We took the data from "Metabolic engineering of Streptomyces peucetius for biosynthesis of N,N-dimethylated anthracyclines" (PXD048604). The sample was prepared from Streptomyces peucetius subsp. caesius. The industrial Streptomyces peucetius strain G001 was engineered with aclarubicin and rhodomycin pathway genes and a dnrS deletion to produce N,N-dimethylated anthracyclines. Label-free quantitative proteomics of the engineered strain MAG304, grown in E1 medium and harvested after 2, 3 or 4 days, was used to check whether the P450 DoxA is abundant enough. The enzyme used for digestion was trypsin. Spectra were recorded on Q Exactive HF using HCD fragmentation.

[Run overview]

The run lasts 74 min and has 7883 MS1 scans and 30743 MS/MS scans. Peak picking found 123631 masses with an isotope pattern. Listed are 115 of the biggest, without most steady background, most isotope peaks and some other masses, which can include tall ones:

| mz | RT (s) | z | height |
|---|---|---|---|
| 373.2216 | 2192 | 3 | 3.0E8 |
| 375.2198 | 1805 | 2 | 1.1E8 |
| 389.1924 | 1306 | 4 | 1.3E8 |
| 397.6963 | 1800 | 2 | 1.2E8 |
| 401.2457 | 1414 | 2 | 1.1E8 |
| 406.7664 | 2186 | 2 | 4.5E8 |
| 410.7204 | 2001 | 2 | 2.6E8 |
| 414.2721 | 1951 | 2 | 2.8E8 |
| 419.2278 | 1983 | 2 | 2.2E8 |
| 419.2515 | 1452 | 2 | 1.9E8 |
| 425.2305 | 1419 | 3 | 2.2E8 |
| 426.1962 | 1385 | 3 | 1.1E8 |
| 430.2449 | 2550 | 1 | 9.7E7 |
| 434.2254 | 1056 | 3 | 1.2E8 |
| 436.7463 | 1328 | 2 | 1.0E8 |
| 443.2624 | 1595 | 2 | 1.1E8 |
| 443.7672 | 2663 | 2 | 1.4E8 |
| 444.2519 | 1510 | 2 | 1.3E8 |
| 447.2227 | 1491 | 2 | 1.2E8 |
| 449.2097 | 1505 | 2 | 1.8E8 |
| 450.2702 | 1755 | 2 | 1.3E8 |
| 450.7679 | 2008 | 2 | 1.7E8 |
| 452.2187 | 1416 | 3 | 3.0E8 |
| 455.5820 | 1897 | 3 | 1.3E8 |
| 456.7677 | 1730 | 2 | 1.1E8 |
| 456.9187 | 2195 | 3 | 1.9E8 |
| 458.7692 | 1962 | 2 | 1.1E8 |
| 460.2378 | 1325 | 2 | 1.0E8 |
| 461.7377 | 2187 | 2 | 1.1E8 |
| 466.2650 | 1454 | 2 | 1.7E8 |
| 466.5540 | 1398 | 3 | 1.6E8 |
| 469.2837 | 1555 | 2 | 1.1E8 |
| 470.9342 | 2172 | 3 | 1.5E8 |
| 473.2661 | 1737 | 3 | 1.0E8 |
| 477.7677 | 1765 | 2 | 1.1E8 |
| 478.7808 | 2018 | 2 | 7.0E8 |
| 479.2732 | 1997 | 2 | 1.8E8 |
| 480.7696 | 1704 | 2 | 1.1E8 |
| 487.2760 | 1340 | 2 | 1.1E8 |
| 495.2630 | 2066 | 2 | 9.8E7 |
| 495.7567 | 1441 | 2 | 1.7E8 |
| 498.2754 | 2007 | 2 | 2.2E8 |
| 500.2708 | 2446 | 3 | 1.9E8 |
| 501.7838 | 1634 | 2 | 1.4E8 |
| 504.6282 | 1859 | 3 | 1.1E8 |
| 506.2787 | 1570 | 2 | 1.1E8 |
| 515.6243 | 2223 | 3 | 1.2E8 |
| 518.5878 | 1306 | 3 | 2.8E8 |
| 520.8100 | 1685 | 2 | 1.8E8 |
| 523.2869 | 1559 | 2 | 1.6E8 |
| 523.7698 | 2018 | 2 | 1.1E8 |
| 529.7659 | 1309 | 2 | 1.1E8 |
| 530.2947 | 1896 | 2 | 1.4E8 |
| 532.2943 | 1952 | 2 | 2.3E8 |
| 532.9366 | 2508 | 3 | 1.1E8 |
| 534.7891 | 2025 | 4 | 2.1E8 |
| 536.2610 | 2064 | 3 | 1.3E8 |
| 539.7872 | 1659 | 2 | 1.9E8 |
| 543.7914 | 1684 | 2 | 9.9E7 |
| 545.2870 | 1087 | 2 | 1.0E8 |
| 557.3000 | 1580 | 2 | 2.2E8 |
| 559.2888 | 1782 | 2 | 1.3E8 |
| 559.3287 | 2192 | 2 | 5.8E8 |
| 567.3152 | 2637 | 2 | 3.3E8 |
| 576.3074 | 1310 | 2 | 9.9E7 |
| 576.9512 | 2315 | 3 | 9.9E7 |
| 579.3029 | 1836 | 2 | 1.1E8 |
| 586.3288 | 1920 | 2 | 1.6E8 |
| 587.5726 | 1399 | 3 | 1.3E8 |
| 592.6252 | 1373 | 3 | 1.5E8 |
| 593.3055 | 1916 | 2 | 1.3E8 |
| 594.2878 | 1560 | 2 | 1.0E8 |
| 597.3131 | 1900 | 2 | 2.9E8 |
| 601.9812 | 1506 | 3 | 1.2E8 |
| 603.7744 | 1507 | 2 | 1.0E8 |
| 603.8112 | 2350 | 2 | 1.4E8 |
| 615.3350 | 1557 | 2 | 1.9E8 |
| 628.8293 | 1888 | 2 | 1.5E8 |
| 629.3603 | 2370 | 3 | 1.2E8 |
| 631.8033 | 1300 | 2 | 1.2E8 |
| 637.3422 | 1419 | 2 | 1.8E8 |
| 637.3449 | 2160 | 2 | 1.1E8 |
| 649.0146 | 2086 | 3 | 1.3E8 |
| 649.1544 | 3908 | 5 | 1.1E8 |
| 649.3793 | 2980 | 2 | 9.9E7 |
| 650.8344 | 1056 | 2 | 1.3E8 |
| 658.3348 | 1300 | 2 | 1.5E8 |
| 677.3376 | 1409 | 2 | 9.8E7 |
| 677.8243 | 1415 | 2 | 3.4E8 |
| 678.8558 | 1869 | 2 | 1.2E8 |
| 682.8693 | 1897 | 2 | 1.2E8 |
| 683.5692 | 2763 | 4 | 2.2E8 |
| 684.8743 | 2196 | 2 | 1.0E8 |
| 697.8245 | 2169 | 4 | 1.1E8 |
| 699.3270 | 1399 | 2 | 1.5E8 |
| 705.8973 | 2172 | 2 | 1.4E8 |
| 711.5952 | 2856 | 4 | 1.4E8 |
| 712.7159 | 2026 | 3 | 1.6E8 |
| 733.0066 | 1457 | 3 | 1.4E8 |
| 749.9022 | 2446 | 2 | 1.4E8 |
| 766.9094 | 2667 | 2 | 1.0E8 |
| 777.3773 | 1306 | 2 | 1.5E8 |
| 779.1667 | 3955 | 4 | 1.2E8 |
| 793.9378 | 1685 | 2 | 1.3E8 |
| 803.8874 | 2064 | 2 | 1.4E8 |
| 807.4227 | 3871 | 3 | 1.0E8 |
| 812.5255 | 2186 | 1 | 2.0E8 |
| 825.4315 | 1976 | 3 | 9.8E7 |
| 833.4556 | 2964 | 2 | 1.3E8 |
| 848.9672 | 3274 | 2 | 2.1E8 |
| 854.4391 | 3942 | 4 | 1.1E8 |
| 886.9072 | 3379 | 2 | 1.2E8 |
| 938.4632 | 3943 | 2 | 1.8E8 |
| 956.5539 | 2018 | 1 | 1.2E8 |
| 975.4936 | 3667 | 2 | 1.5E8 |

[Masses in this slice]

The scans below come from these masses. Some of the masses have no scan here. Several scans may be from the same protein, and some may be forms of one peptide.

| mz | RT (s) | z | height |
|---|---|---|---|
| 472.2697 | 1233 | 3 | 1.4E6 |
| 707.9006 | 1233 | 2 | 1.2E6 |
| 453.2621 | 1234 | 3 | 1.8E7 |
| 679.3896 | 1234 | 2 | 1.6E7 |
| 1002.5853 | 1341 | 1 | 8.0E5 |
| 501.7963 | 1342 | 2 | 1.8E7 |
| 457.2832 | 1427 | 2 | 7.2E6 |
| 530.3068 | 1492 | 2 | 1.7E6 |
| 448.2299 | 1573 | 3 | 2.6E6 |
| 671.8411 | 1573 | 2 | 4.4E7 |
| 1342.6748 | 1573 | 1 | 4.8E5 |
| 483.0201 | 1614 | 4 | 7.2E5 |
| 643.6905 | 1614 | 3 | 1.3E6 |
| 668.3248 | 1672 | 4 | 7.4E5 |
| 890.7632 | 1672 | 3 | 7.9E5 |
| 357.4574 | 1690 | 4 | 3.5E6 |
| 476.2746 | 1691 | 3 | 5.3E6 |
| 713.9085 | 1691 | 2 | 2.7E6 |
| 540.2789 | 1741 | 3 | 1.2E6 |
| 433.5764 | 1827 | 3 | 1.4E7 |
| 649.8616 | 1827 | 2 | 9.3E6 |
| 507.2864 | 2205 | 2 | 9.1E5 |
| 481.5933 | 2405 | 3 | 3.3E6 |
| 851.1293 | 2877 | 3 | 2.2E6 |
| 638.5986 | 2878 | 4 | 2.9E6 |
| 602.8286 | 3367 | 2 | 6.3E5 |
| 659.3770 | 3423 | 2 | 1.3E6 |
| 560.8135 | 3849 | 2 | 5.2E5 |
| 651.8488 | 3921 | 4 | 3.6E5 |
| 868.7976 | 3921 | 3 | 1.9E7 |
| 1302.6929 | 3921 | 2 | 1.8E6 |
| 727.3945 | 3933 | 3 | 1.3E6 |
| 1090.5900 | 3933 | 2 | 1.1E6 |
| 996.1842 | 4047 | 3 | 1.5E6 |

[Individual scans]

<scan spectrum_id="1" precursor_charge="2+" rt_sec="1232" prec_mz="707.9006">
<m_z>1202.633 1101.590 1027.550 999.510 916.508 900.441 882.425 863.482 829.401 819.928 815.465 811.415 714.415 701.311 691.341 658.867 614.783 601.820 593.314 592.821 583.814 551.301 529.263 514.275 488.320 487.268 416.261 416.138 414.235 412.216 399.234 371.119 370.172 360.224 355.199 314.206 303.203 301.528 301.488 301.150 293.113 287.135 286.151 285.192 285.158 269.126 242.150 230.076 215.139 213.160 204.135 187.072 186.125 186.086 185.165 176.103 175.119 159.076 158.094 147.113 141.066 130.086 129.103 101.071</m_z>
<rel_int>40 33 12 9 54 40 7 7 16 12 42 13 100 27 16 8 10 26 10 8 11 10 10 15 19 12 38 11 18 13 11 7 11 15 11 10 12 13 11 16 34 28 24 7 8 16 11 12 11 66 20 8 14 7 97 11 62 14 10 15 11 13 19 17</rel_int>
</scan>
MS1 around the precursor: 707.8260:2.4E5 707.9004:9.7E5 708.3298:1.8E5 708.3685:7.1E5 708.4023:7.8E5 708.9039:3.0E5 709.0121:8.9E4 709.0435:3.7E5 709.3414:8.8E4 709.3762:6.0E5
Peak identities: y1 = 147.113 | y3 = 303.203 | y4 = 488.320 | y6 = 714.415 | y7 = 815.465 | y8 = 916.508 | y10 = 1101.590 | y10^2 = 551.301 | y11 = 1202.633 | y11^2 = 601.820 | b2 = 213.160 | b3 = 314.206 | y1-H2O = 129.103 | y1-NH3 = 130.086 | y3-H2O = 285.192 | y7-H2O^2 = 399.234 | y9-NH3 = 1027.550 | y9-NH3^2 = 514.275 | y11-H2O^2 = 592.821 | y11-NH3^2 = 593.314 | a2 = 185.165 | TG-H2O internal = 141.066 | GQ-CO internal = 158.094 | TG internal = 159.076 | GQ internal = 186.086 | LT internal = 215.139 | TGQ-H2O internal = 269.126 | TGQ internal = 287.135 | PEK[Carbamidomethyl] internal = 412.216 | Imm-Q = 101.071
Candidate peptides:
* VLTGQTTPEK[Carbamidomethyl]GVK, low

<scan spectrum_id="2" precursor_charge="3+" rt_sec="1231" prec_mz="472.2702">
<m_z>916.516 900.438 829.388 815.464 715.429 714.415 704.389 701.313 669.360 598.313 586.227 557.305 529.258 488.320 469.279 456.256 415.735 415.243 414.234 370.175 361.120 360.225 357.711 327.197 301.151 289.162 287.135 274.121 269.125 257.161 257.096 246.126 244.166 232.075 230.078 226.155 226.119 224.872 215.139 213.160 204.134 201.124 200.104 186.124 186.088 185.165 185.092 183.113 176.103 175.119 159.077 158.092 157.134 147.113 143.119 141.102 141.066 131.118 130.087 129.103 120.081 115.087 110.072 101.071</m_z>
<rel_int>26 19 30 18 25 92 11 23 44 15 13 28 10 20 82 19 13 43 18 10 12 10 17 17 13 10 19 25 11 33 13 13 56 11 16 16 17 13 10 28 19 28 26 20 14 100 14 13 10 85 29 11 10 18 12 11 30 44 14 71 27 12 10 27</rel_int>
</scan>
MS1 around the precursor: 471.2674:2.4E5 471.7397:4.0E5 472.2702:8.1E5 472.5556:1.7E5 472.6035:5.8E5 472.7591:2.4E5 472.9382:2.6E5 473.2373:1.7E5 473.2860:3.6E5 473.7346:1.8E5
Peak identities: y1 = 147.113 | y4 = 488.320 | y6 = 714.415 | y6^2 = 357.711 | y7 = 815.464 | y8 = 916.516 | b2 = 213.160 | y1-H2O = 129.103 | y1-NH3 = 130.087 | a2 = 185.165 | TGQ-H2O internal = 269.125 | TGQ internal = 287.135 | Imm-Q = 101.071
Candidate peptides:
* VLTGQTTPEK[Carbamidomethyl]GVK, very low

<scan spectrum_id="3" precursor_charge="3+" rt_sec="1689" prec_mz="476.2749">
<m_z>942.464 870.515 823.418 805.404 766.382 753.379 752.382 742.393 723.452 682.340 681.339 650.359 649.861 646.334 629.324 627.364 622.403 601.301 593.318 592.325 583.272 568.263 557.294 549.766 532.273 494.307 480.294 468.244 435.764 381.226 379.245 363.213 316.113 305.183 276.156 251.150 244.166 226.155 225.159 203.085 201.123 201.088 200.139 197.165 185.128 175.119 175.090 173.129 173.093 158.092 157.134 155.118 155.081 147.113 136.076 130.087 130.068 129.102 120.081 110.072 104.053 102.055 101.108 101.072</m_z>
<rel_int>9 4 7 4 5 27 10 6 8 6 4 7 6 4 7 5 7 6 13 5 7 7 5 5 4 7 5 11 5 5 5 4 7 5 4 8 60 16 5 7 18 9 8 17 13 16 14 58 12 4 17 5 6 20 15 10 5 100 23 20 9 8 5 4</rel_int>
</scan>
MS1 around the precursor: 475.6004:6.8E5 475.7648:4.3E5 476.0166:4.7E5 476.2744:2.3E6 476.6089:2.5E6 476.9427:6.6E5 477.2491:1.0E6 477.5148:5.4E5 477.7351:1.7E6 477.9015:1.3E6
Peak identities: y1 = 147.113 | y2 = 244.166 | y3 = 381.226 | y4 = 494.307 | y5 = 622.403 | y6 = 723.452 | y7 = 870.515 | y7^2 = 435.764 | y10^2 = 593.318 | y11^2 = 649.861 | b5 = 557.294 | b7 = 805.404 | b10^2 = 592.325 | y1-H2O = 129.102 | y1-NH3 = 130.087 | y2-H2O = 226.155 | y3-H2O = 363.213 | b2-NH3 = 225.159 | a1 = 101.108 | AED internal = 316.113 | KLH internal = 379.245 | TKLH internal = 480.294 | Imm-E = 102.055 | Imm-H = 110.072 | Imm-F = 120.081 | y11^2 isotope = 650.359
Candidate peptides:
* KIAEDFTKLHPK, high

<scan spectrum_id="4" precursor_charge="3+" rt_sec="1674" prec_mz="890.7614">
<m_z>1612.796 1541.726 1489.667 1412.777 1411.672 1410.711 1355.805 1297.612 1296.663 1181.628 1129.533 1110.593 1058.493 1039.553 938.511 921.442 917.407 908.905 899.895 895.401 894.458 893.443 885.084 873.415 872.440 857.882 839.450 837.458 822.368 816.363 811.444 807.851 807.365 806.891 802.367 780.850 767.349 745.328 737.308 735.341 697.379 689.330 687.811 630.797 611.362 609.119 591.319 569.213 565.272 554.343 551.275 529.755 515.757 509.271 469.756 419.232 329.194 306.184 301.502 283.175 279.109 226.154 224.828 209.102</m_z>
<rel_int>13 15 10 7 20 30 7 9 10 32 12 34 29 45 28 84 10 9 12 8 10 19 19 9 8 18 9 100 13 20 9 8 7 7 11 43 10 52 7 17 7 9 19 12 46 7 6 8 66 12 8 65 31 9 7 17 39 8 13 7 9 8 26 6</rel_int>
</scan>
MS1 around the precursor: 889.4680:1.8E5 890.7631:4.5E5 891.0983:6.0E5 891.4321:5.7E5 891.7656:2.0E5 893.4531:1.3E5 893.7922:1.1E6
Peak identities: y3 = 329.194 | y5 = 554.343 | y6 = 611.362 | y6^2 = 306.184 | y8 = 837.458 | y8^2 = 419.232 | y9 = 938.511 | y9^2 = 469.756 | y10 = 1039.553 | y11 = 1110.593 | y12 = 1181.628 | y12^2 = 591.319 | y13 = 1296.663 | y14 = 1410.711 | y15 = 1541.726 | y16 = 1612.796 | y16^2 = 806.891 | b6 = 735.341 | b7 = 822.368 | b8 = 921.442 | b9 = 1058.493 | b9^2 = 529.755 | b10 = 1129.533 | b10^2 = 565.272 | b11^2 = 630.797 | b12^2 = 687.811 | b13 = 1489.667 | b13^2 = 745.328 | b14^2 = 780.850 | b15^2 = 816.363 | b17^2 = 917.407 | b15-H2O^2 = 807.365 | b15-NH3^2 = 807.851 | b16-H2O^2 = 857.882 | b17-NH3^2 = 908.905 | a8 = 893.443 | parent-NH3^3 = 885.084 | HA internal = 209.102 | PK internal = 226.154 | GPK internal = 283.175 | PEGPK internal = 509.271
Candidate peptides:
* SQSRFESVHAMNDAATTPEGPKPGR, high

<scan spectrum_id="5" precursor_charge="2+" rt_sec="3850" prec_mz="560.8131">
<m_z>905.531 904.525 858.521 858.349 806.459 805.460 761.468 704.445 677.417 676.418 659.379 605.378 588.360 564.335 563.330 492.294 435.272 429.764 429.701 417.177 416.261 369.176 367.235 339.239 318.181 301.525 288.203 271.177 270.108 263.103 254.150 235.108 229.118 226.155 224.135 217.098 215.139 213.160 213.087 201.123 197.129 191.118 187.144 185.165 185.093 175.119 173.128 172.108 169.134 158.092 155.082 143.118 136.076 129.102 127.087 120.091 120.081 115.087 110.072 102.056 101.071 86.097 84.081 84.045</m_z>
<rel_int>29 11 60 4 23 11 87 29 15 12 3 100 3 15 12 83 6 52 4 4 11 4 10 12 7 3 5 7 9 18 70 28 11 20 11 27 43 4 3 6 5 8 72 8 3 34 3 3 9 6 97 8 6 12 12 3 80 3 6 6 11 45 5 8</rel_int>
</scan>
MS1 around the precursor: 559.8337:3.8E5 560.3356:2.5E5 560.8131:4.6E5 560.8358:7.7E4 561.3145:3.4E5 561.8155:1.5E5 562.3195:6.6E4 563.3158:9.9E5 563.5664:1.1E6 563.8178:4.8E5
Peak identities: y1 = 175.119 | y2 = 288.203 | y3 = 435.272 | y4 = 492.294 | y5 = 605.378 | y6 = 704.445 | y7 = 761.468 | y8 = 858.521 | y8^2 = 429.764 | b2 = 263.103 | b4 = 417.177 | y1-NH3 = 158.092 | y2-NH3 = 271.177 | a2 = 235.108 | PG-CO internal = 127.087 | PG internal = 155.082 | DP-CO internal = 185.093 | VL-CO internal = 185.165 | DP internal = 213.087 | VL internal = 213.160 | PGV internal = 254.150 | DPG internal = 270.108 | LGF internal = 318.181 | PGVL internal = 367.235 | DPGV internal = 369.176 | Imm-L/I = 86.097 | Imm-F = 120.081
Candidate peptides:
* FDPGVLGFLR, high
Likely also present: TLVELFGLAR/2 at m/z 559.83, with b2 = 215.139 | y4 = 416.261 | y5 = 563.330 | y6 = 676.418 | y7 = 805.460 | y8 = 904.525

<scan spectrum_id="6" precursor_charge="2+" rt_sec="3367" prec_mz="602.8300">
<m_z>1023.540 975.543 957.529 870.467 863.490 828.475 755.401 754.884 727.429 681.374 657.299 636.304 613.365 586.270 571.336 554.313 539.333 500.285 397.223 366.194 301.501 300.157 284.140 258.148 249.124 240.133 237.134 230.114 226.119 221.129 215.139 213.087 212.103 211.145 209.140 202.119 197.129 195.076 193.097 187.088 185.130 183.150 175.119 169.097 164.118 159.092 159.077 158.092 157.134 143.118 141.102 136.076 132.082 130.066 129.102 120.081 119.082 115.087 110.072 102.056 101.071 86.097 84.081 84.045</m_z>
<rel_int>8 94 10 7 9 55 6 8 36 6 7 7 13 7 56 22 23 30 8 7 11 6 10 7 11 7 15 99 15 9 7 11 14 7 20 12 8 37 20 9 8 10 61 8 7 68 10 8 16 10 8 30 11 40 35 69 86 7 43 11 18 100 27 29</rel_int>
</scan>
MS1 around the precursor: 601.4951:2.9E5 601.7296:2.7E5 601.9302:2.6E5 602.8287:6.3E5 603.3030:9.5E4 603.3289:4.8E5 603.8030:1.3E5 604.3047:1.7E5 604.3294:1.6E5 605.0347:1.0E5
Peak identities: y1 = 175.119 | y4 = 571.336 | y6 = 727.429 | y7 = 828.475 | y8 = 975.543 | b2 = 230.114 | y1-NH3 = 158.092 | y4-NH3 = 554.313 | y8-H2O = 957.529 | b2-H2O = 212.103 | b2-NH3 = 213.087 | a2 = 202.119 | TG internal = 159.077 | VP internal = 197.129 | FT-CO internal = 221.129 | FT internal = 249.124 | PW internal = 284.140 | PWL internal = 397.223 | Imm-Q-NH3 = 84.045 | Imm-L/I = 86.097 | Imm-Q = 101.071 | Imm-F = 120.081 | Imm-W = 159.092
Candidate peptides:
* TQFTGVPWLR, high

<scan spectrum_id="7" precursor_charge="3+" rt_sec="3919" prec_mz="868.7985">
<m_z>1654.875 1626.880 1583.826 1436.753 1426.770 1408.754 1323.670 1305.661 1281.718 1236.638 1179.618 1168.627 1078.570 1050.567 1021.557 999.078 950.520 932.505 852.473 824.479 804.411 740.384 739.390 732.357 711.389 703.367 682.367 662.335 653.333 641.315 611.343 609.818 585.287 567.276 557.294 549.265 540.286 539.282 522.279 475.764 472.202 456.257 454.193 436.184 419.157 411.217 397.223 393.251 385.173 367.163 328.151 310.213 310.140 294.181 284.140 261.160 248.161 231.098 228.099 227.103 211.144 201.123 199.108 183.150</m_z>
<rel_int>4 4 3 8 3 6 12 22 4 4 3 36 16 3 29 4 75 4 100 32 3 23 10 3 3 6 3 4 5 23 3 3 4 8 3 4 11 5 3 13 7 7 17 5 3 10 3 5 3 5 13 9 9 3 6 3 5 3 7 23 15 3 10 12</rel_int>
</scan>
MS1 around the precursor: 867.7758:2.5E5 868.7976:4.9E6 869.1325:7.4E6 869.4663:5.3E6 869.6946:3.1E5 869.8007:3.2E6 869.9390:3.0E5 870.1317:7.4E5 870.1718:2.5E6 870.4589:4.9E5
Peak identities: y2 = 248.161 | y5 = 641.315 | y6 = 740.384 | y8 = 950.520 | y8^2 = 475.764 | y9 = 1021.557 | y10 = 1168.627 | y11 = 1281.718 | b4 = 456.257 | b6 = 739.390 | b7 = 852.473 | b9 = 1078.570 | b10 = 1179.618 | b11 = 1236.638 | b12 = 1323.670 | b12^2 = 662.335 | b13 = 1436.753 | b14 = 1583.826 | b15 = 1654.875 | b8-NH3 = 932.505 | b11-H2O^2 = 609.818 | b12-H2O = 1305.661 | b12-H2O^2 = 653.333 | a7 = 824.479 | a13 = 1408.754 | IP-CO internal = 183.150 | PE-CO internal = 199.108 | SL internal = 201.123 | IP internal = 211.144 | PE internal = 227.103 | ET internal = 231.098 | LF internal = 261.160 | PW internal = 284.140 | PET-H2O internal = 310.140 | PLV internal = 310.213 | PET internal = 328.151 | PETG internal = 385.173 | PWI internal = 397.223 | PETGS internal = 472.202 | PETGSL internal = 585.287 | PLVTEY internal = 703.367
Candidate peptides:
* AVERPWIPETGSLFAPLVTEYTK, high

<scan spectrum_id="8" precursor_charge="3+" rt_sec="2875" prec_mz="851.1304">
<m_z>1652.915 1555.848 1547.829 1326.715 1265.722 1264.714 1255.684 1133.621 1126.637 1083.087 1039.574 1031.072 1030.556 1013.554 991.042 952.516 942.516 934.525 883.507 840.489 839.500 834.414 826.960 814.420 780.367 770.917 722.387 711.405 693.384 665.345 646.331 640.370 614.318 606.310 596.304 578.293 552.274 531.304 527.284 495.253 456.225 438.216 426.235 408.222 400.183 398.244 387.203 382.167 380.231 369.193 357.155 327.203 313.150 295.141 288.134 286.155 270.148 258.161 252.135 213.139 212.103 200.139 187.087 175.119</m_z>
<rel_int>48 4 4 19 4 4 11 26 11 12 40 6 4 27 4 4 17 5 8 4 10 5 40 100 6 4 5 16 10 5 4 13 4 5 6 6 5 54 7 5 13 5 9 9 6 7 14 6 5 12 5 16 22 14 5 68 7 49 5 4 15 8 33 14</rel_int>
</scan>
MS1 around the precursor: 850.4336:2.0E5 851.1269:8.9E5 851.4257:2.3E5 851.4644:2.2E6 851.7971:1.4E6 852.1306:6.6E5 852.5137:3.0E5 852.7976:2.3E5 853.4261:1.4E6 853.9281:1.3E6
Peak identities: y1 = 175.119 | y4 = 531.304 | y5 = 646.331 | y7 = 814.420 | y8 = 942.516 | y9 = 1013.554 | y10 = 1126.637 | y11 = 1255.684 | y12 = 1326.715 | y14 = 1555.848 | y15 = 1652.915 | y15^2 = 826.960 | y16^2 = 883.507 | y18^2 = 991.042 | y19^2 = 1039.574 | y20^2 = 1083.087 | y21^2 = 1133.621 | b2 = 286.155 | b3 = 387.203 | b3-H2O = 369.193 | b4-H2O = 456.225 | a2 = 258.161 | KA internal = 200.139 | PN internal = 212.103 | WT internal = 288.134 | PNT-H2O internal = 295.141 | PNT internal = 313.150 | PTK internal = 327.203 | TSPN internal = 400.183 | PNTL internal = 426.235 | PTKAE internal = 527.284 | PTKAEI internal = 640.370
Candidate peptides:
* VWTSPNTLPTKAEIAKPADWVAR, high

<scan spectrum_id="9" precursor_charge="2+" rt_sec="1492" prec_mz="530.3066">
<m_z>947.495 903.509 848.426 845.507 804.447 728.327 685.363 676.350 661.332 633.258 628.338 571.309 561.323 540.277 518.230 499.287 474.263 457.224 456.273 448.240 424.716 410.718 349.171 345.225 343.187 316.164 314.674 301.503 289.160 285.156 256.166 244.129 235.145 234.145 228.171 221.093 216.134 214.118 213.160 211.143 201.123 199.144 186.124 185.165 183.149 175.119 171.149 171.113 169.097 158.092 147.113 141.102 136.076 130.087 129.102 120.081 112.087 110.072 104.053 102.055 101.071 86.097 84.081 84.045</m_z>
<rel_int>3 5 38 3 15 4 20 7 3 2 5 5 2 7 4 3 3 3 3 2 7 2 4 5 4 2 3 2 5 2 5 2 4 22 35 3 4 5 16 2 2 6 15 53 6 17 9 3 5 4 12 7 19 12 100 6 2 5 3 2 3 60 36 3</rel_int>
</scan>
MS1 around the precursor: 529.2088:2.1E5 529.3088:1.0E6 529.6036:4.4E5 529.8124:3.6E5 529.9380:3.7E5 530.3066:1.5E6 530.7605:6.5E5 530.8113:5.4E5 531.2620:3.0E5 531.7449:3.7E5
Peak identities: y1 = 147.113 | y2 = 234.145 | y3 = 349.171 | y4 = 448.240 | y5 = 561.323 | y6 = 676.350 | y7 = 804.447 | y8 = 903.509 | b2 = 256.166 | b4 = 499.287 | y1-NH3 = 130.087 | y2-H2O = 216.134 | a1 = 129.102 | a2 = 228.171 | LV-CO internal = 185.165 | LV internal = 213.160 | KD internal = 244.129 | Imm-K-NH3 = 84.081 | Imm-L/I = 86.097
Candidate peptides:
* [Carbamidomethyl]-VVKDLVDSK, fairly high

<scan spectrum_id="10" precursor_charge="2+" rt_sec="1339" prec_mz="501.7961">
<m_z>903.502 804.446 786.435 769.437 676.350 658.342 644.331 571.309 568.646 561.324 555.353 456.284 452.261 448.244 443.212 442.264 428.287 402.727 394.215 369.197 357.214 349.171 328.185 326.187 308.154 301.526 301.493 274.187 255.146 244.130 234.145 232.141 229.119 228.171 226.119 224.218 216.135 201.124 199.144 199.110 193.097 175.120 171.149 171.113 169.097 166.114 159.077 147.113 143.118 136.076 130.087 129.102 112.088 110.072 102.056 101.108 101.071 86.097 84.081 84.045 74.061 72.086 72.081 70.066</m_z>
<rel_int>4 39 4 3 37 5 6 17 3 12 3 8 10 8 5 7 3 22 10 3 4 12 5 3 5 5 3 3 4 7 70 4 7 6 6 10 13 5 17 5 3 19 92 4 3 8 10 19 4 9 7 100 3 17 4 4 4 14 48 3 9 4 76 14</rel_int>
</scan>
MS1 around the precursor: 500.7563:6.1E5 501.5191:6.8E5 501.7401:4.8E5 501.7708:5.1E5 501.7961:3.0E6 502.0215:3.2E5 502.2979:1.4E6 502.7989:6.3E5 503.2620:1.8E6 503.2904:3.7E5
Against scan 9, this peptide measures about 57.02 Da lighter. The peaks in common include scan 9's y1, y2, y3, y4, y5, y6 and y7. Moved by the same mass: scan 9's b2 to 199.144, b4 to 442.264.
Peak identities: y1 = 147.113 | y2 = 234.145 | y3 = 349.171 | y4 = 448.244 | y5 = 561.324 | y6 = 676.350 | y7 = 804.446 | y7^2 = 402.727 | y8^2 = 452.261 | b2 = 199.144 | b4 = 442.264 | b5 = 555.353 | y1-H2O = 129.102 | y1-NH3 = 130.087 | y2-H2O = 216.135 | y6-H2O = 658.342 | y7-H2O = 786.435 | y7-NH3^2 = 394.215 | a2 = 171.149 | DL-CO internal = 201.124 | VK internal = 228.171 | DL internal = 229.119 | KD internal = 244.130 | DLV internal = 328.185 | KDL internal = 357.214 | DLVD internal = 443.212 | VKDL internal = 456.284 | Imm-V = 72.081 | Imm-K-NH3 = 84.081 | Imm-L/I = 86.097 | Imm-K = 101.108
Candidate peptides:
* VVKDLVDSK, high

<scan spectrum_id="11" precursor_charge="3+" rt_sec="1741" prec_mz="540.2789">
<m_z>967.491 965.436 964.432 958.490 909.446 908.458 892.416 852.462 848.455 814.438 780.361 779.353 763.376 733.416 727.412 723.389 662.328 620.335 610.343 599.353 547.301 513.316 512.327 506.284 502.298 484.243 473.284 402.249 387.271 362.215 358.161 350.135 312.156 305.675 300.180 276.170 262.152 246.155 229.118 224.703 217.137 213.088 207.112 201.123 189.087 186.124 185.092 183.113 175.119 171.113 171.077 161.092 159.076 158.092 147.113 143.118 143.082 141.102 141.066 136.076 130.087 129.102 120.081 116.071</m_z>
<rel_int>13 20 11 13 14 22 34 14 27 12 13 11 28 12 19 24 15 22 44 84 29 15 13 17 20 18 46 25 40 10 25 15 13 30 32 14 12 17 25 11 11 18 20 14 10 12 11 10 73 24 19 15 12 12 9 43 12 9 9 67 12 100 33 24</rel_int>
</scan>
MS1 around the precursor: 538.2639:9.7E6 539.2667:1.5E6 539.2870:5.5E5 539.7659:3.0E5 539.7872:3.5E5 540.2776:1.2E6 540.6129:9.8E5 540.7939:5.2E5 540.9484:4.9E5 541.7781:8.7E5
Peak identities: y1 = 175.119 | y3 = 387.271 | y4 = 502.298 | y5 = 599.353 | y5^2 = 300.180 | y7 = 727.412 | y8 = 814.438 | y10 = 958.490 | b2 = 276.170 | b9 = 892.416 | y1-NH3 = 158.092 | PDV internal = 312.156 | Imm-F = 120.081
Candidate peptides:
* FKN[Deamidated]AAQSGSGAPDVIR, medium
* FKNAAQ[Deamidated]SGSGAPDVIR, very low
Same sequence; the site is what is uncertain.

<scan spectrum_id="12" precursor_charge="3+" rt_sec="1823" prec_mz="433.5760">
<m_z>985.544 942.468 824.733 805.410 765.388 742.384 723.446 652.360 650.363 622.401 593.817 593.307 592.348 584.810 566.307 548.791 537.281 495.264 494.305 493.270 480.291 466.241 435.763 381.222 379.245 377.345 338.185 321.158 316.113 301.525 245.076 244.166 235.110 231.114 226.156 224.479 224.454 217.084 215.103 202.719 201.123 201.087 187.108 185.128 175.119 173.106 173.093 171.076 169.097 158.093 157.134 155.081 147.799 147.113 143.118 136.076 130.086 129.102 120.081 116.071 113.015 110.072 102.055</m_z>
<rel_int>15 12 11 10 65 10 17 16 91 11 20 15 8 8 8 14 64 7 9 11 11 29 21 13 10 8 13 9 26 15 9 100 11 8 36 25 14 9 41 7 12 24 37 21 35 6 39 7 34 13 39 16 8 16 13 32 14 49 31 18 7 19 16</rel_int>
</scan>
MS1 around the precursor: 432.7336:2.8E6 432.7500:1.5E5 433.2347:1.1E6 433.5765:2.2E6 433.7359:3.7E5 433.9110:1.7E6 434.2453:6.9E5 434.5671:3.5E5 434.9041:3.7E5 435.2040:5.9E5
Compared with scan 3, this peptide measures about 128.10 Da lighter. The peaks in common include that scan's y1, y2, y3, y4, y5, y6, y7^2 and y10^2.
Peak identities: y1 = 147.113 | y2 = 244.166 | y3 = 381.222 | y4 = 494.305 | y5 = 622.401 | y6 = 723.446 | y7^2 = 435.763 | y8 = 985.544 | y8^2 = 493.270 | y10^2 = 593.307 | b2 = 185.128 | b7 = 805.410 | y1-H2O = 129.102 | y1-NH3 = 130.086 | y2-H2O = 226.156 | y9-H2O^2 = 548.791 | y10-NH3^2 = 584.810 | a2 = 157.134 | AED internal = 316.113 | KLH internal = 379.245 | TKLH internal = 480.291 | Imm-E = 102.055 | Imm-H = 110.072 | Imm-F = 120.081
Candidate peptides:
* IAEDFTKLHPK, high

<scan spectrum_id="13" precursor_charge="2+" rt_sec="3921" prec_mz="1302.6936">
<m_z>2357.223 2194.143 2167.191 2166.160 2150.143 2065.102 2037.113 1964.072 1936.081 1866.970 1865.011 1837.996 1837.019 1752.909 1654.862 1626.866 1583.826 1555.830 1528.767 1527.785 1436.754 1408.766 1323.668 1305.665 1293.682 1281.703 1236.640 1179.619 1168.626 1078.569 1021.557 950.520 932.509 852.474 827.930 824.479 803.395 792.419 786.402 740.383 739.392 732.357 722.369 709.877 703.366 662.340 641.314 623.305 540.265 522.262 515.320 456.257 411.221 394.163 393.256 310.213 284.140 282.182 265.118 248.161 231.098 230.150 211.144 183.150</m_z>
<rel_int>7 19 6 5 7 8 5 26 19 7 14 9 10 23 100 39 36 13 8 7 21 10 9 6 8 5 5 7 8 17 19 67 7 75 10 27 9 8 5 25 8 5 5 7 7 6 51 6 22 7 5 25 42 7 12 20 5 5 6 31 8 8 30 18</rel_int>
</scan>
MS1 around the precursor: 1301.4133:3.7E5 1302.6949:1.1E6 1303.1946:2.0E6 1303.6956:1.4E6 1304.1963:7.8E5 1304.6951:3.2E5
Same neutral mass as scan 7, in a different charge state and at about the same time. Recurring here: that scan's b15, y2, y5, y6, y8, y9, y10 and y11.
Peak identities: y2 = 248.161 | y3 = 411.221 | y4 = 540.265 | y5 = 641.314 | y6 = 740.383 | y8 = 950.520 | y9 = 1021.557 | y10 = 1168.626 | y11 = 1281.703 | y16 = 1752.909 | b4 = 456.257 | b6 = 739.392 | b7 = 852.474 | b9 = 1078.569 | b10 = 1179.619 | b11 = 1236.640 | b12 = 1323.668 | b12^2 = 662.340 | b13 = 1436.754 | b14 = 1583.826 | b14^2 = 792.419 | b15 = 1654.862 | b15^2 = 827.930 | b17 = 1865.011 | b18 = 1964.072 | b19 = 2065.102 | b20 = 2194.143 | b21 = 2357.223 | y2-H2O = 230.150 | y4-H2O = 522.262 | y5-H2O = 623.305 | b6-NH3 = 722.369 | b8-NH3 = 932.509 | b12-H2O = 1305.665 | b13-H2O^2 = 709.877 | a7 = 824.479 | a13 = 1408.766 | a14 = 1555.830 | a15 = 1626.866 | a18 = 1936.081 | a19 = 2037.113 | a20 = 2166.160 | parent-H2O^2 = 1293.682 | IP-CO internal = 183.150 | IP internal = 211.144 | ET internal = 231.098 | YT internal = 265.118 | APL internal = 282.182 | PW internal = 284.140 | PLV internal = 310.213 | TEY internal = 394.163 | PLVTEY internal = 703.366
Candidate peptides:
* AVERPWIPETGSLFAPLVTEYTK, high

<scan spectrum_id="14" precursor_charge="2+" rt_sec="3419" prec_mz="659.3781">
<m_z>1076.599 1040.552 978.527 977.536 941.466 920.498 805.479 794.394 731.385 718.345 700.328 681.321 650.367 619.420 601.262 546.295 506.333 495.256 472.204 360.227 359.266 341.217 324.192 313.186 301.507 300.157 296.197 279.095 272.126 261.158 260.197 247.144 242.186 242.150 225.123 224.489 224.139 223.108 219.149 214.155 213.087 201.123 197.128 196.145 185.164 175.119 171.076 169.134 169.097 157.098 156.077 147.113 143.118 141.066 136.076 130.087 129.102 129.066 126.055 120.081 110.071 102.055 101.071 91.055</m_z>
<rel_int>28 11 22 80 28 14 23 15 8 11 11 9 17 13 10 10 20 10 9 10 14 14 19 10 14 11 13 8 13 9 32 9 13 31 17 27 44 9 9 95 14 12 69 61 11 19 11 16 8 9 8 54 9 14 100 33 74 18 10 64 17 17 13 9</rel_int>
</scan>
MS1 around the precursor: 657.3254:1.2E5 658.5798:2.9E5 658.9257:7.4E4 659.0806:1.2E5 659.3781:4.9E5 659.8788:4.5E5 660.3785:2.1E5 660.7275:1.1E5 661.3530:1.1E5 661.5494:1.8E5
Peak identities: y1 = 147.113 | y2 = 260.197 | y3 = 359.266 | y4 = 506.333 | y5 = 619.420 | y7 = 805.479 | y9 = 977.536 | y10 = 1076.599 | b2 = 242.150 | b3 = 341.217 | y1-H2O = 129.102 | y1-NH3 = 130.087 | y2-H2O = 242.186 | b2-H2O = 224.139 | b2-NH3 = 225.123 | b3-NH3 = 324.192 | b5-H2O = 495.256 | b7-H2O = 681.321 | b9-H2O = 941.466 | b10-H2O = 1040.552 | a1 = 101.071 | a2 = 214.155 | parent-H2O^2 = 650.367 | VG internal = 157.098 | FV-CO internal = 219.149 | FV internal = 247.144 | LF internal = 261.158 | VGD internal = 272.126 | GEL internal = 300.157 | LFV internal = 360.227 | Imm-E = 102.055 | Imm-F = 120.081
Candidate peptides:
* QLVGDGELFVLK, high

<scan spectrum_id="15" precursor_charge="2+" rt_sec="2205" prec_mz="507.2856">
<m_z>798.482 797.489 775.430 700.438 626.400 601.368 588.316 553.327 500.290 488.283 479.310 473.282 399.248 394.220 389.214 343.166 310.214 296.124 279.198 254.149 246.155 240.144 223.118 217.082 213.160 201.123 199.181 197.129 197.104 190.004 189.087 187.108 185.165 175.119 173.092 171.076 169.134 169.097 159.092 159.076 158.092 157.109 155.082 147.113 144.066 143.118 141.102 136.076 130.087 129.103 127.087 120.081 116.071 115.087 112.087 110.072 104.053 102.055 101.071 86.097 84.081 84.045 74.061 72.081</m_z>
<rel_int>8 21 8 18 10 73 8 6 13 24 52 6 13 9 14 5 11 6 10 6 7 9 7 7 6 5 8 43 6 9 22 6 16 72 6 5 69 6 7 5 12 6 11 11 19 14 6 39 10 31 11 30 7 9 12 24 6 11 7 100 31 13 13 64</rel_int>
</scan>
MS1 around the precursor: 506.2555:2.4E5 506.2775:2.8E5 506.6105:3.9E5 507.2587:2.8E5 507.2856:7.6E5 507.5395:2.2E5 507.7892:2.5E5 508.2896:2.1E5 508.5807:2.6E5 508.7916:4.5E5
Peak identities: y1 = 175.119 | y3 = 389.214 | y4 = 488.283 | y5 = 601.368 | y6 = 700.438 | y7 = 797.489 | y7^2 = 399.248 | b2 = 217.082 | y1-H2O = 157.109 | y1-NH3 = 158.092 | b3-H2O = 296.124 | a2 = 189.087 | PVL internal = 310.214 | Imm-V = 72.081 | Imm-T = 74.061 | Imm-L/I = 86.097 | Imm-R-NH3 = 112.087
Candidate peptides:
* DTPVLVVDR, high

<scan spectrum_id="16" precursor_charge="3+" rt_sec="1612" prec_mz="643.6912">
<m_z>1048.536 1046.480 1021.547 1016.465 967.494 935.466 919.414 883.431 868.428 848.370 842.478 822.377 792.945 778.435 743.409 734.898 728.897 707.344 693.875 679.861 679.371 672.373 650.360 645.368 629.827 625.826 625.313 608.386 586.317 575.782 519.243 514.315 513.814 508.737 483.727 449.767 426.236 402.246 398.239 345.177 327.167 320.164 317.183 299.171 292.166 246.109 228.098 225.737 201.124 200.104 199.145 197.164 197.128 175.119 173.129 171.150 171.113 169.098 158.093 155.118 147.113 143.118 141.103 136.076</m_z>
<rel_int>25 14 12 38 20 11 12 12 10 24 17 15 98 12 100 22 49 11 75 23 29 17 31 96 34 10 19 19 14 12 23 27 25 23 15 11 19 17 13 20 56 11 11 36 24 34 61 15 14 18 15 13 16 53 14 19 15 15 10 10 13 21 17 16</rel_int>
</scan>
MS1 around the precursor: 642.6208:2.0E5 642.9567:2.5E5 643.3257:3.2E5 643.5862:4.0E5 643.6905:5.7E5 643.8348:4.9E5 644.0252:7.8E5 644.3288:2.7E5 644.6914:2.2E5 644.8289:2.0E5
Peak identities: y1 = 147.113 | y6 = 672.373 | y9^2 = 513.814 | y12^2 = 650.360 | y13^2 = 693.875 | y14^2 = 743.409 | y15^2 = 792.945 | y16^2 = 842.478 | b3 = 246.109 | b4 = 345.177 | y14-NH3^2 = 734.898 | b3-H2O = 228.098 | b4-H2O = 327.167 | b5-H2O = 426.236 | a4 = 317.183 | y9^2 isotope = 514.315
Candidate peptides:
* SGTVVVSGTDVVRPSGQRK, fairly high

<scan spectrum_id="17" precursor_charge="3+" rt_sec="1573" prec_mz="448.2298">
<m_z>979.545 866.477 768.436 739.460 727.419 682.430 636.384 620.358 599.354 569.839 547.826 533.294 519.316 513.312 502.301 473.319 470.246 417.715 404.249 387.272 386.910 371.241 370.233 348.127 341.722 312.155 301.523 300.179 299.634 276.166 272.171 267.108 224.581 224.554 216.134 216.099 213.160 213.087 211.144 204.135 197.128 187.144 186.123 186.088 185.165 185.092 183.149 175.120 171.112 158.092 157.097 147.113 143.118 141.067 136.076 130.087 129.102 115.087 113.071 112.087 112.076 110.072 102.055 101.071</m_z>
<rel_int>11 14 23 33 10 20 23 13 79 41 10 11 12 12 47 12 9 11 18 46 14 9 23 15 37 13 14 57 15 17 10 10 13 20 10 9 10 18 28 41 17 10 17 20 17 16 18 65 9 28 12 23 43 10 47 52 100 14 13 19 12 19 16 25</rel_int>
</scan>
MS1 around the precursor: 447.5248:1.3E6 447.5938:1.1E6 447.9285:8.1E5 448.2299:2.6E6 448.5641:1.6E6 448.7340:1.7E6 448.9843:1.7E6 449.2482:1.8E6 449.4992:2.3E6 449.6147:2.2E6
Peak identities: y1 = 175.120 | y3 = 387.272 | y4 = 502.301 | y5 = 599.354 | y5^2 = 300.179 | y7 = 727.419 | b2 = 186.088 | a2 = 158.092 | SGA internal = 216.099 | PDV internal = 312.155 | Imm-Q = 101.071 | Imm-R-NH3 = 112.087
Candidate peptides:
* NAAQSGSGAPDVIR, fairly high

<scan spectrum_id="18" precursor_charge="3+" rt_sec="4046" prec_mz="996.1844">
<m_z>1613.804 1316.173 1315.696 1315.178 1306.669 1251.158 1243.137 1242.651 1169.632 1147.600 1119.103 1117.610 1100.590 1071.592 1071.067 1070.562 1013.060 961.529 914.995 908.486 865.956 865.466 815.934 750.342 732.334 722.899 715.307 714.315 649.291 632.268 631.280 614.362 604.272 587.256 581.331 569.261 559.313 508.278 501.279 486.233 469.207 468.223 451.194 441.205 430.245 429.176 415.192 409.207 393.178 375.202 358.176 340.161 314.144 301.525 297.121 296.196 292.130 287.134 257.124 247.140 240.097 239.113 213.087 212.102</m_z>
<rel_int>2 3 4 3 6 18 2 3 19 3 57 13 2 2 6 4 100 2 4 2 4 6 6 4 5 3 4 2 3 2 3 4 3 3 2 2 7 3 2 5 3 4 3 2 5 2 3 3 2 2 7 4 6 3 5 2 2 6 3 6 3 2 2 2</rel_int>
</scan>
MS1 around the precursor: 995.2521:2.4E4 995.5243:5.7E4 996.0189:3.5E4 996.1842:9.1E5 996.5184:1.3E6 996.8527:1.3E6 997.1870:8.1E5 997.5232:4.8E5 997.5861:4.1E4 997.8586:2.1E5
Peak identities: y4 = 430.245 | y5 = 501.279 | y6 = 614.362 | y10 = 1117.610 | y10^2 = 559.313 | y13^2 = 722.899 | y15^2 = 815.934 | y16^2 = 865.466 | y17^2 = 914.995 | y19^2 = 1013.060 | y20^2 = 1070.562 | y21^2 = 1119.103 | y22^2 = 1169.632 | y23^2 = 1251.158 | y24^2 = 1315.178 | b4 = 358.176 | b5 = 486.233 | b6 = 649.291 | b7 = 750.342 | y10-NH3 = 1100.590 | y15-NH3 = 1613.804 | y23-NH3^2 = 1242.651 | y24-NH3^2 = 1306.669 | b3-H2O = 212.102 | b4-H2O = 340.161 | b5-H2O = 468.223 | b5-NH3 = 469.207 | b6-H2O = 631.280 | b6-NH3 = 632.268 | b7-H2O = 732.334 | PD internal = 213.087 | QQ internal = 257.124 | TGQ internal = 287.134 | QY internal = 292.130 | PVV internal = 296.196 | GQQ internal = 314.144 | QYT internal = 393.178 | PDPV internal = 409.207 | TGQQ internal = 415.192 | PDPVV internal = 508.278 | PVVVGE internal = 581.331 | y20^2 isotope = 1071.067
Candidate peptides:
* ATGQQYTPDPVVVGEVLDAFRELAPTGR, high

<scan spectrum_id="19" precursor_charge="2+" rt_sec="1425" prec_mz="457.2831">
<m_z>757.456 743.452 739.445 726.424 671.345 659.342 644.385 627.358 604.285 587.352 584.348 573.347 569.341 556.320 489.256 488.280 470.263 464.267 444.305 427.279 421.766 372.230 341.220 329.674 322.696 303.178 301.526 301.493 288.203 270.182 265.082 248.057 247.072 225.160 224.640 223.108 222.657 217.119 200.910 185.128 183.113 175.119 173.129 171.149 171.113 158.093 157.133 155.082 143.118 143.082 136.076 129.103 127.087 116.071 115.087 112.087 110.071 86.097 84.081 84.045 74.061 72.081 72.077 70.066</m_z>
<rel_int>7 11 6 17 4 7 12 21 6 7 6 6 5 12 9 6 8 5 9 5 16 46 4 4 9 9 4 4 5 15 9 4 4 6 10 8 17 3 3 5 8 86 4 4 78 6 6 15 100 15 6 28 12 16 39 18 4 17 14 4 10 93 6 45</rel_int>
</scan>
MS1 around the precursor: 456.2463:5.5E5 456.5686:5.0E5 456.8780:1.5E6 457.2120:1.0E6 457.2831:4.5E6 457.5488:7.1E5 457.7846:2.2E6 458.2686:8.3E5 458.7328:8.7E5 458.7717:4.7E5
Peak identities: y1 = 175.119 | y3 = 444.305 | y4 = 573.347 | y5 = 644.385 | y5^2 = 322.696 | y6 = 743.452 | y6^2 = 372.230 | y7^2 = 421.766 | b2 = 171.113 | b3 = 270.182 | b4 = 341.220 | b5 = 470.263 | b7 = 739.445 | y1-NH3 = 158.093 | y3-NH3 = 427.279 | y4-NH3 = 556.320 | y5-NH3 = 627.358 | y6-NH3 = 726.424 | a2 = 143.118 | Imm-V = 72.081 | Imm-E-H2O = 84.045 | Imm-L/I = 86.097 | Imm-R-NH3 = 112.087
Candidate peptides:
* AVVAELRR, high

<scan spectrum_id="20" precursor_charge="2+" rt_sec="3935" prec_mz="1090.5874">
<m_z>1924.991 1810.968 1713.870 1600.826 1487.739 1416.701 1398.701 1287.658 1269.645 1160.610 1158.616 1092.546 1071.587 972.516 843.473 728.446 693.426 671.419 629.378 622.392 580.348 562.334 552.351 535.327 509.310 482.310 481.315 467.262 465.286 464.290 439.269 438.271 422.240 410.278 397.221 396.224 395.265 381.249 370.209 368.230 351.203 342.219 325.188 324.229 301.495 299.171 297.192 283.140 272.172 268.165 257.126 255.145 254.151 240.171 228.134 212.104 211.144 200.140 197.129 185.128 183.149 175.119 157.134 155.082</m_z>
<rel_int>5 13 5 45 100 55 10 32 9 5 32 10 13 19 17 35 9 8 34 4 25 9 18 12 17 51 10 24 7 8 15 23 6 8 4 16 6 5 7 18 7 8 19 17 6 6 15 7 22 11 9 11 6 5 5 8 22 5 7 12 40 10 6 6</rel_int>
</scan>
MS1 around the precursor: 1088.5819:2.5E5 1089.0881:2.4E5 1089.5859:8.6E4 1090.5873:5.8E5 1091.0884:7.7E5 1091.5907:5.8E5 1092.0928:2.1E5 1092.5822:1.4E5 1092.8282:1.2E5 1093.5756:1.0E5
Peak identities: y1 = 175.119 | y2 = 272.172 | y4 = 482.310 | y5 = 629.378 | y6 = 728.446 | y7 = 843.473 | y8 = 972.516 | y9 = 1071.587 | y10 = 1158.616 | y11 = 1287.658 | y12 = 1416.701 | y13 = 1487.739 | y14 = 1600.826 | y16 = 1810.968 | y18 = 1924.991 | b2 = 185.128 | b5 = 370.209 | b6 = 467.262 | b7 = 580.348 | b8 = 693.426 | y2-NH3 = 255.145 | y3-NH3 = 368.230 | y4-NH3 = 465.286 | y11-H2O = 1269.645 | y12-H2O = 1398.701 | b7-H2O = 562.334 | a2 = 157.134 | a6 = 439.269 | a7 = 552.351 | GP internal = 155.082 | PI-CO internal = 183.149 | PI internal = 211.144 | GGP internal = 212.104 | AAGG internal = 257.126 | GPI internal = 268.165 | AGGP internal = 283.140 | PIL internal = 324.229 | GGPI internal = 325.188 | GPIL internal = 381.249 | PILA internal = 395.265
Candidate peptides:
* IAAGGPILAEESVEDVFPLPR, high

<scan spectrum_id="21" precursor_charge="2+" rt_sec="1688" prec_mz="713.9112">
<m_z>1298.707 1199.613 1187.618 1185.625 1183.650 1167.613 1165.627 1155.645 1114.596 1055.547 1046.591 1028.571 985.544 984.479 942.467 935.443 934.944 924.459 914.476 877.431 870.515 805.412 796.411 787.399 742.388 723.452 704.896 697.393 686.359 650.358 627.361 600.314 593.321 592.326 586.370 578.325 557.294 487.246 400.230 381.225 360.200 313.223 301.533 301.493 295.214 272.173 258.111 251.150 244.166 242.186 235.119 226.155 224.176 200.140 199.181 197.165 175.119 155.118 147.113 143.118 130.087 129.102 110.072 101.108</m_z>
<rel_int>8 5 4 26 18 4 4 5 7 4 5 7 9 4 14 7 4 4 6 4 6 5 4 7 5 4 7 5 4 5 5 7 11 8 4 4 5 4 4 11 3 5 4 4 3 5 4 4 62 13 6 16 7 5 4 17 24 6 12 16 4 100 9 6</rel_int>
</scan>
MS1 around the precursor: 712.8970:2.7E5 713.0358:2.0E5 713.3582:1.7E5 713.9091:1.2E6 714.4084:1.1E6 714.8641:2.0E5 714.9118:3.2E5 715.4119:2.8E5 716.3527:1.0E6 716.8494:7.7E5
The same neutral mass as scan 3, in a different charge state and at about the same time. The peaks in common include that scan's b7, b10^2, y1, y2, y3, y6, y7 and y10^2.
Peak identities: y1 = 147.113 | y2 = 244.166 | y3 = 381.225 | y6 = 723.452 | y7 = 870.515 | y8 = 985.544 | y9 = 1114.596 | y10 = 1185.625 | y10^2 = 593.321 | y11 = 1298.707 | b2 = 242.186 | b3 = 313.223 | b5 = 557.294 | b7 = 805.412 | b9 = 1046.591 | b10 = 1183.650 | b10^2 = 592.326 | y1-H2O = 129.102 | y1-NH3 = 130.087 | y2-H2O = 226.155 | y10-H2O = 1167.613 | b2-H2O = 224.176 | b3-H2O = 295.214 | b6-H2O = 686.359 | b7-H2O = 787.399 | b9-H2O = 1028.571 | b10-H2O = 1165.627 | a1 = 101.108 | a10 = 1155.645 | parent-H2O^2 = 704.896 | HP internal = 235.119 | LH internal = 251.150 | Imm-H = 110.072
Candidate peptides:
* KIAEDFTKLHPK, high

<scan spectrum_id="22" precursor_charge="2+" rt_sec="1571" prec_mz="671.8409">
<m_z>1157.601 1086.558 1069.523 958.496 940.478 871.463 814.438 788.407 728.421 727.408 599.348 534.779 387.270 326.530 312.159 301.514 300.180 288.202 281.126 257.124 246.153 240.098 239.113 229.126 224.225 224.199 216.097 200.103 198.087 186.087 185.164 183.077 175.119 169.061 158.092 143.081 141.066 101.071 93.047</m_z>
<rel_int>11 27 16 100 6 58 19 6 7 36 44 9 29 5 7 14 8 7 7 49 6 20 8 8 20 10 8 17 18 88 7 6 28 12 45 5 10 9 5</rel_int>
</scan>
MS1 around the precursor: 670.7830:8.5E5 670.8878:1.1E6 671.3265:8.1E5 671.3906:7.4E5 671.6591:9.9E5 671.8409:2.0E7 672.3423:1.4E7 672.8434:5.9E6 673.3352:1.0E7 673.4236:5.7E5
Same neutral mass as scan 17, in a different charge state and at about the same time. The peaks in common include scan 17's b2, y1, y3, y5 and y7.
Peak identities: y1 = 175.119 | y2 = 288.202 | y3 = 387.270 | y5 = 599.348 | y7 = 727.408 | y8 = 814.438 | y9 = 871.463 | y10 = 958.496 | y11 = 1086.558 | y12 = 1157.601 | b2 = 186.087 | b3 = 257.124 | y10-H2O = 940.478 | y11-NH3 = 1069.523 | y11-H2O^2 = 534.779 | b2-NH3 = 169.061 | b3-H2O = 239.113 | b3-NH3 = 240.098 | a2 = 158.092 | a3 = 229.126 | AA internal = 143.081 | QS-H2O internal = 198.087 | AQ internal = 200.103 | QS internal = 216.097 | Imm-Q = 101.071
Candidate peptides:
* NAAQSGSGAPDVIR, high

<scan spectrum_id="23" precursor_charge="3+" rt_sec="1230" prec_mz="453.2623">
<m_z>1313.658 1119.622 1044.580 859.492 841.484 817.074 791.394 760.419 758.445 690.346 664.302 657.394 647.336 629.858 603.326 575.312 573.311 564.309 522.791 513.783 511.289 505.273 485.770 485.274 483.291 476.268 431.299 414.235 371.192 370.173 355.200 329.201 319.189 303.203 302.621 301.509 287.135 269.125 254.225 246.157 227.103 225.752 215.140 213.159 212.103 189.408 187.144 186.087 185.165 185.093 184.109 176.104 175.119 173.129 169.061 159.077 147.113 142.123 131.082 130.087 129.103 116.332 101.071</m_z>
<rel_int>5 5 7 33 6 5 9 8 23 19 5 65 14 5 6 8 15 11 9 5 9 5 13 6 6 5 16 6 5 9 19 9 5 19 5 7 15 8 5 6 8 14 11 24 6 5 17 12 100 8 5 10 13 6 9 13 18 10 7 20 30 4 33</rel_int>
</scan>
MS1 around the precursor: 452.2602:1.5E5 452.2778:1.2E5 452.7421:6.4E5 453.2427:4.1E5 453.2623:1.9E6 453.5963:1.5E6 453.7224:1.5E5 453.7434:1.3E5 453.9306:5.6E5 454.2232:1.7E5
Peak identities: y1 = 147.113 | y3 = 303.203 | y4 = 431.299 | y6 = 657.394 | y6^2 = 329.201 | y7 = 758.445 | y8 = 859.492 | y10 = 1044.580 | y10^2 = 522.791 | y11^2 = 573.311 | y12^2 = 629.858 | b2 = 213.159 | y1-H2O = 129.103 | y1-NH3 = 130.087 | y8-H2O = 841.484 | y9-H2O^2 = 485.274 | y9-NH3^2 = 485.770 | y10-H2O^2 = 513.783 | y11-H2O^2 = 564.309 | a2 = 185.165 | TG-CO internal = 131.082 | TG internal = 159.077 | GQ internal = 186.087 | LT-CO internal = 187.144 | LT internal = 215.140 | PE internal = 227.103 | TGQ-H2O internal = 269.125 | TGQ internal = 287.135 | PEK internal = 355.200 | EKGV internal = 414.235 | PEKGV internal = 511.289 | Imm-Q = 101.071
Candidate peptides:
* VLTGQTTPEKGVK, high

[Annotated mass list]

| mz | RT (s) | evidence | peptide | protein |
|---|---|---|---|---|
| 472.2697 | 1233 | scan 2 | VLTGQTTPEK[Carbamidomethyl]GVK (only a guess) | Extracellular solute-binding protein (A0ABY6IGM8), if the peptide is right |
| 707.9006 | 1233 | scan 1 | VLTGQTTPEK[Carbamidomethyl]GVK (uncertain) | Extracellular solute-binding protein (A0ABY6IGM8), if the peptide is right |
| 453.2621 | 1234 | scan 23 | VLTGQTTPEKGVK | Extracellular solute-binding protein (A0ABY6IGM8) |
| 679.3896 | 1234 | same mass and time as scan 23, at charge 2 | VLTGQTTPEKGVK | Extracellular solute-binding protein (A0ABY6IGM8) |
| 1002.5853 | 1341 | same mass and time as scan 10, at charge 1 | VVKDLVDSK | Extracellular solute-binding protein (A0ABY6IGM8) |
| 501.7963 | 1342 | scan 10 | VVKDLVDSK | Extracellular solute-binding protein (A0ABY6IGM8) |
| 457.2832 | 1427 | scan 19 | AVVAELRR | Zinc-dependent metalloprotease (A0ABY6I997) |
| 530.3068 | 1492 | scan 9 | [Carbamidomethyl]-VVKDLVDSK | Extracellular solute-binding protein (A0ABY6IGM8) |
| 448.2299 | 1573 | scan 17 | NAAQSGSGAPDVIR | Extracellular solute-binding protein (A0ABY6IGM8) |
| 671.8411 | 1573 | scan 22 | NAAQSGSGAPDVIR | Extracellular solute-binding protein (A0ABY6IGM8) |
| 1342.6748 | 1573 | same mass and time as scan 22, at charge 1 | NAAQSGSGAPDVIR | Extracellular solute-binding protein (A0ABY6IGM8) |
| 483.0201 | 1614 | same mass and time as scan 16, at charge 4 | SGTVVVSGTDVVRPSGQRK | - |
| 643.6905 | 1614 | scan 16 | SGTVVVSGTDVVRPSGQRK | - |
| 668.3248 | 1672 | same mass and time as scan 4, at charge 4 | SQSRFESVHAMNDAATTPEGPKPGR | lexA |
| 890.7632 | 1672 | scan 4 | SQSRFESVHAMNDAATTPEGPKPGR | lexA |
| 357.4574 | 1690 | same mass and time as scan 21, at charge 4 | KIAEDFTKLHPK | Extracellular solute-binding protein (A0ABY6IGM8) |
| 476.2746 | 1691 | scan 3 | KIAEDFTKLHPK | Extracellular solute-binding protein (A0ABY6IGM8) |
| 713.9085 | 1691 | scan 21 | KIAEDFTKLHPK | Extracellular solute-binding protein (A0ABY6IGM8) |
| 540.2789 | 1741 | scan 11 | FKN[Deamidated]AAQSGSGAPDVIR (site uncertain) | Extracellular solute-binding protein (A0ABY6IGM8) |
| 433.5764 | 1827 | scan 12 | IAEDFTKLHPK | Extracellular solute-binding protein (A0ABY6IGM8) |
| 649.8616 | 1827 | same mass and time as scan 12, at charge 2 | IAEDFTKLHPK | Extracellular solute-binding protein (A0ABY6IGM8) |
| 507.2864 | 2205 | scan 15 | DTPVLVVDR | Zinc-dependent metalloprotease (A0ABY6I997) |
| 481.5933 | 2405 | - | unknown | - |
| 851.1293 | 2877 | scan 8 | VWTSPNTLPTKAEIAKPADWVAR | Zinc-dependent metalloprotease (A0ABY6I997) |
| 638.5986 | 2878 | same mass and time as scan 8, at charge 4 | VWTSPNTLPTKAEIAKPADWVAR | Zinc-dependent metalloprotease (A0ABY6I997) |
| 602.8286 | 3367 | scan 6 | TQFTGVPWLR | Zinc-dependent metalloprotease (A0ABY6I997) |
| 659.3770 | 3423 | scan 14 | QLVGDGELFVLK | lexA |
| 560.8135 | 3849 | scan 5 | FDPGVLGFLR | - |
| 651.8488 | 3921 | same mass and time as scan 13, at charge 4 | AVERPWIPETGSLFAPLVTEYTK | Extracellular solute-binding protein (A0ABY6IGM8) |
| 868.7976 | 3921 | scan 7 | AVERPWIPETGSLFAPLVTEYTK | Extracellular solute-binding protein (A0ABY6IGM8) |
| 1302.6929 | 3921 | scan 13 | AVERPWIPETGSLFAPLVTEYTK | Extracellular solute-binding protein (A0ABY6IGM8) |
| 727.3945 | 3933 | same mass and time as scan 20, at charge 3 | IAAGGPILAEESVEDVFPLPR | lexA |
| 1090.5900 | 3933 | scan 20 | IAAGGPILAEESVEDVFPLPR | lexA |
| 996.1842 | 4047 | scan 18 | ATGQQYTPDPVVVGEVLDAFRELAPTGR | - |

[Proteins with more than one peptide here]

- Scans 3, 7, 9, 10, 11, 12, 13, 17, 21, 22 and 23: 7 peptides of Extracellular solute-binding protein (OGH68_28780, A0ABY6IGM8). These scans cover residues 57-68, 85-100, 235-243 and 374-409 of its 423 residues. Scans 1 and 2 may belong here too.
- Scans 4, 14 and 20: 3 peptides of LexA repressor (lexA, A0ABY6IGQ7). These scans cover residues 16-40 and 148-180 of its 261 residues.
- Scans 6, 8, 15 and 19: 4 peptides of Zinc-dependent metalloprotease (OGH68_20405, A0ABY6I997). These scans cover residues 36-43, 67-75, 197-206 and 353-375 of its 384 residues.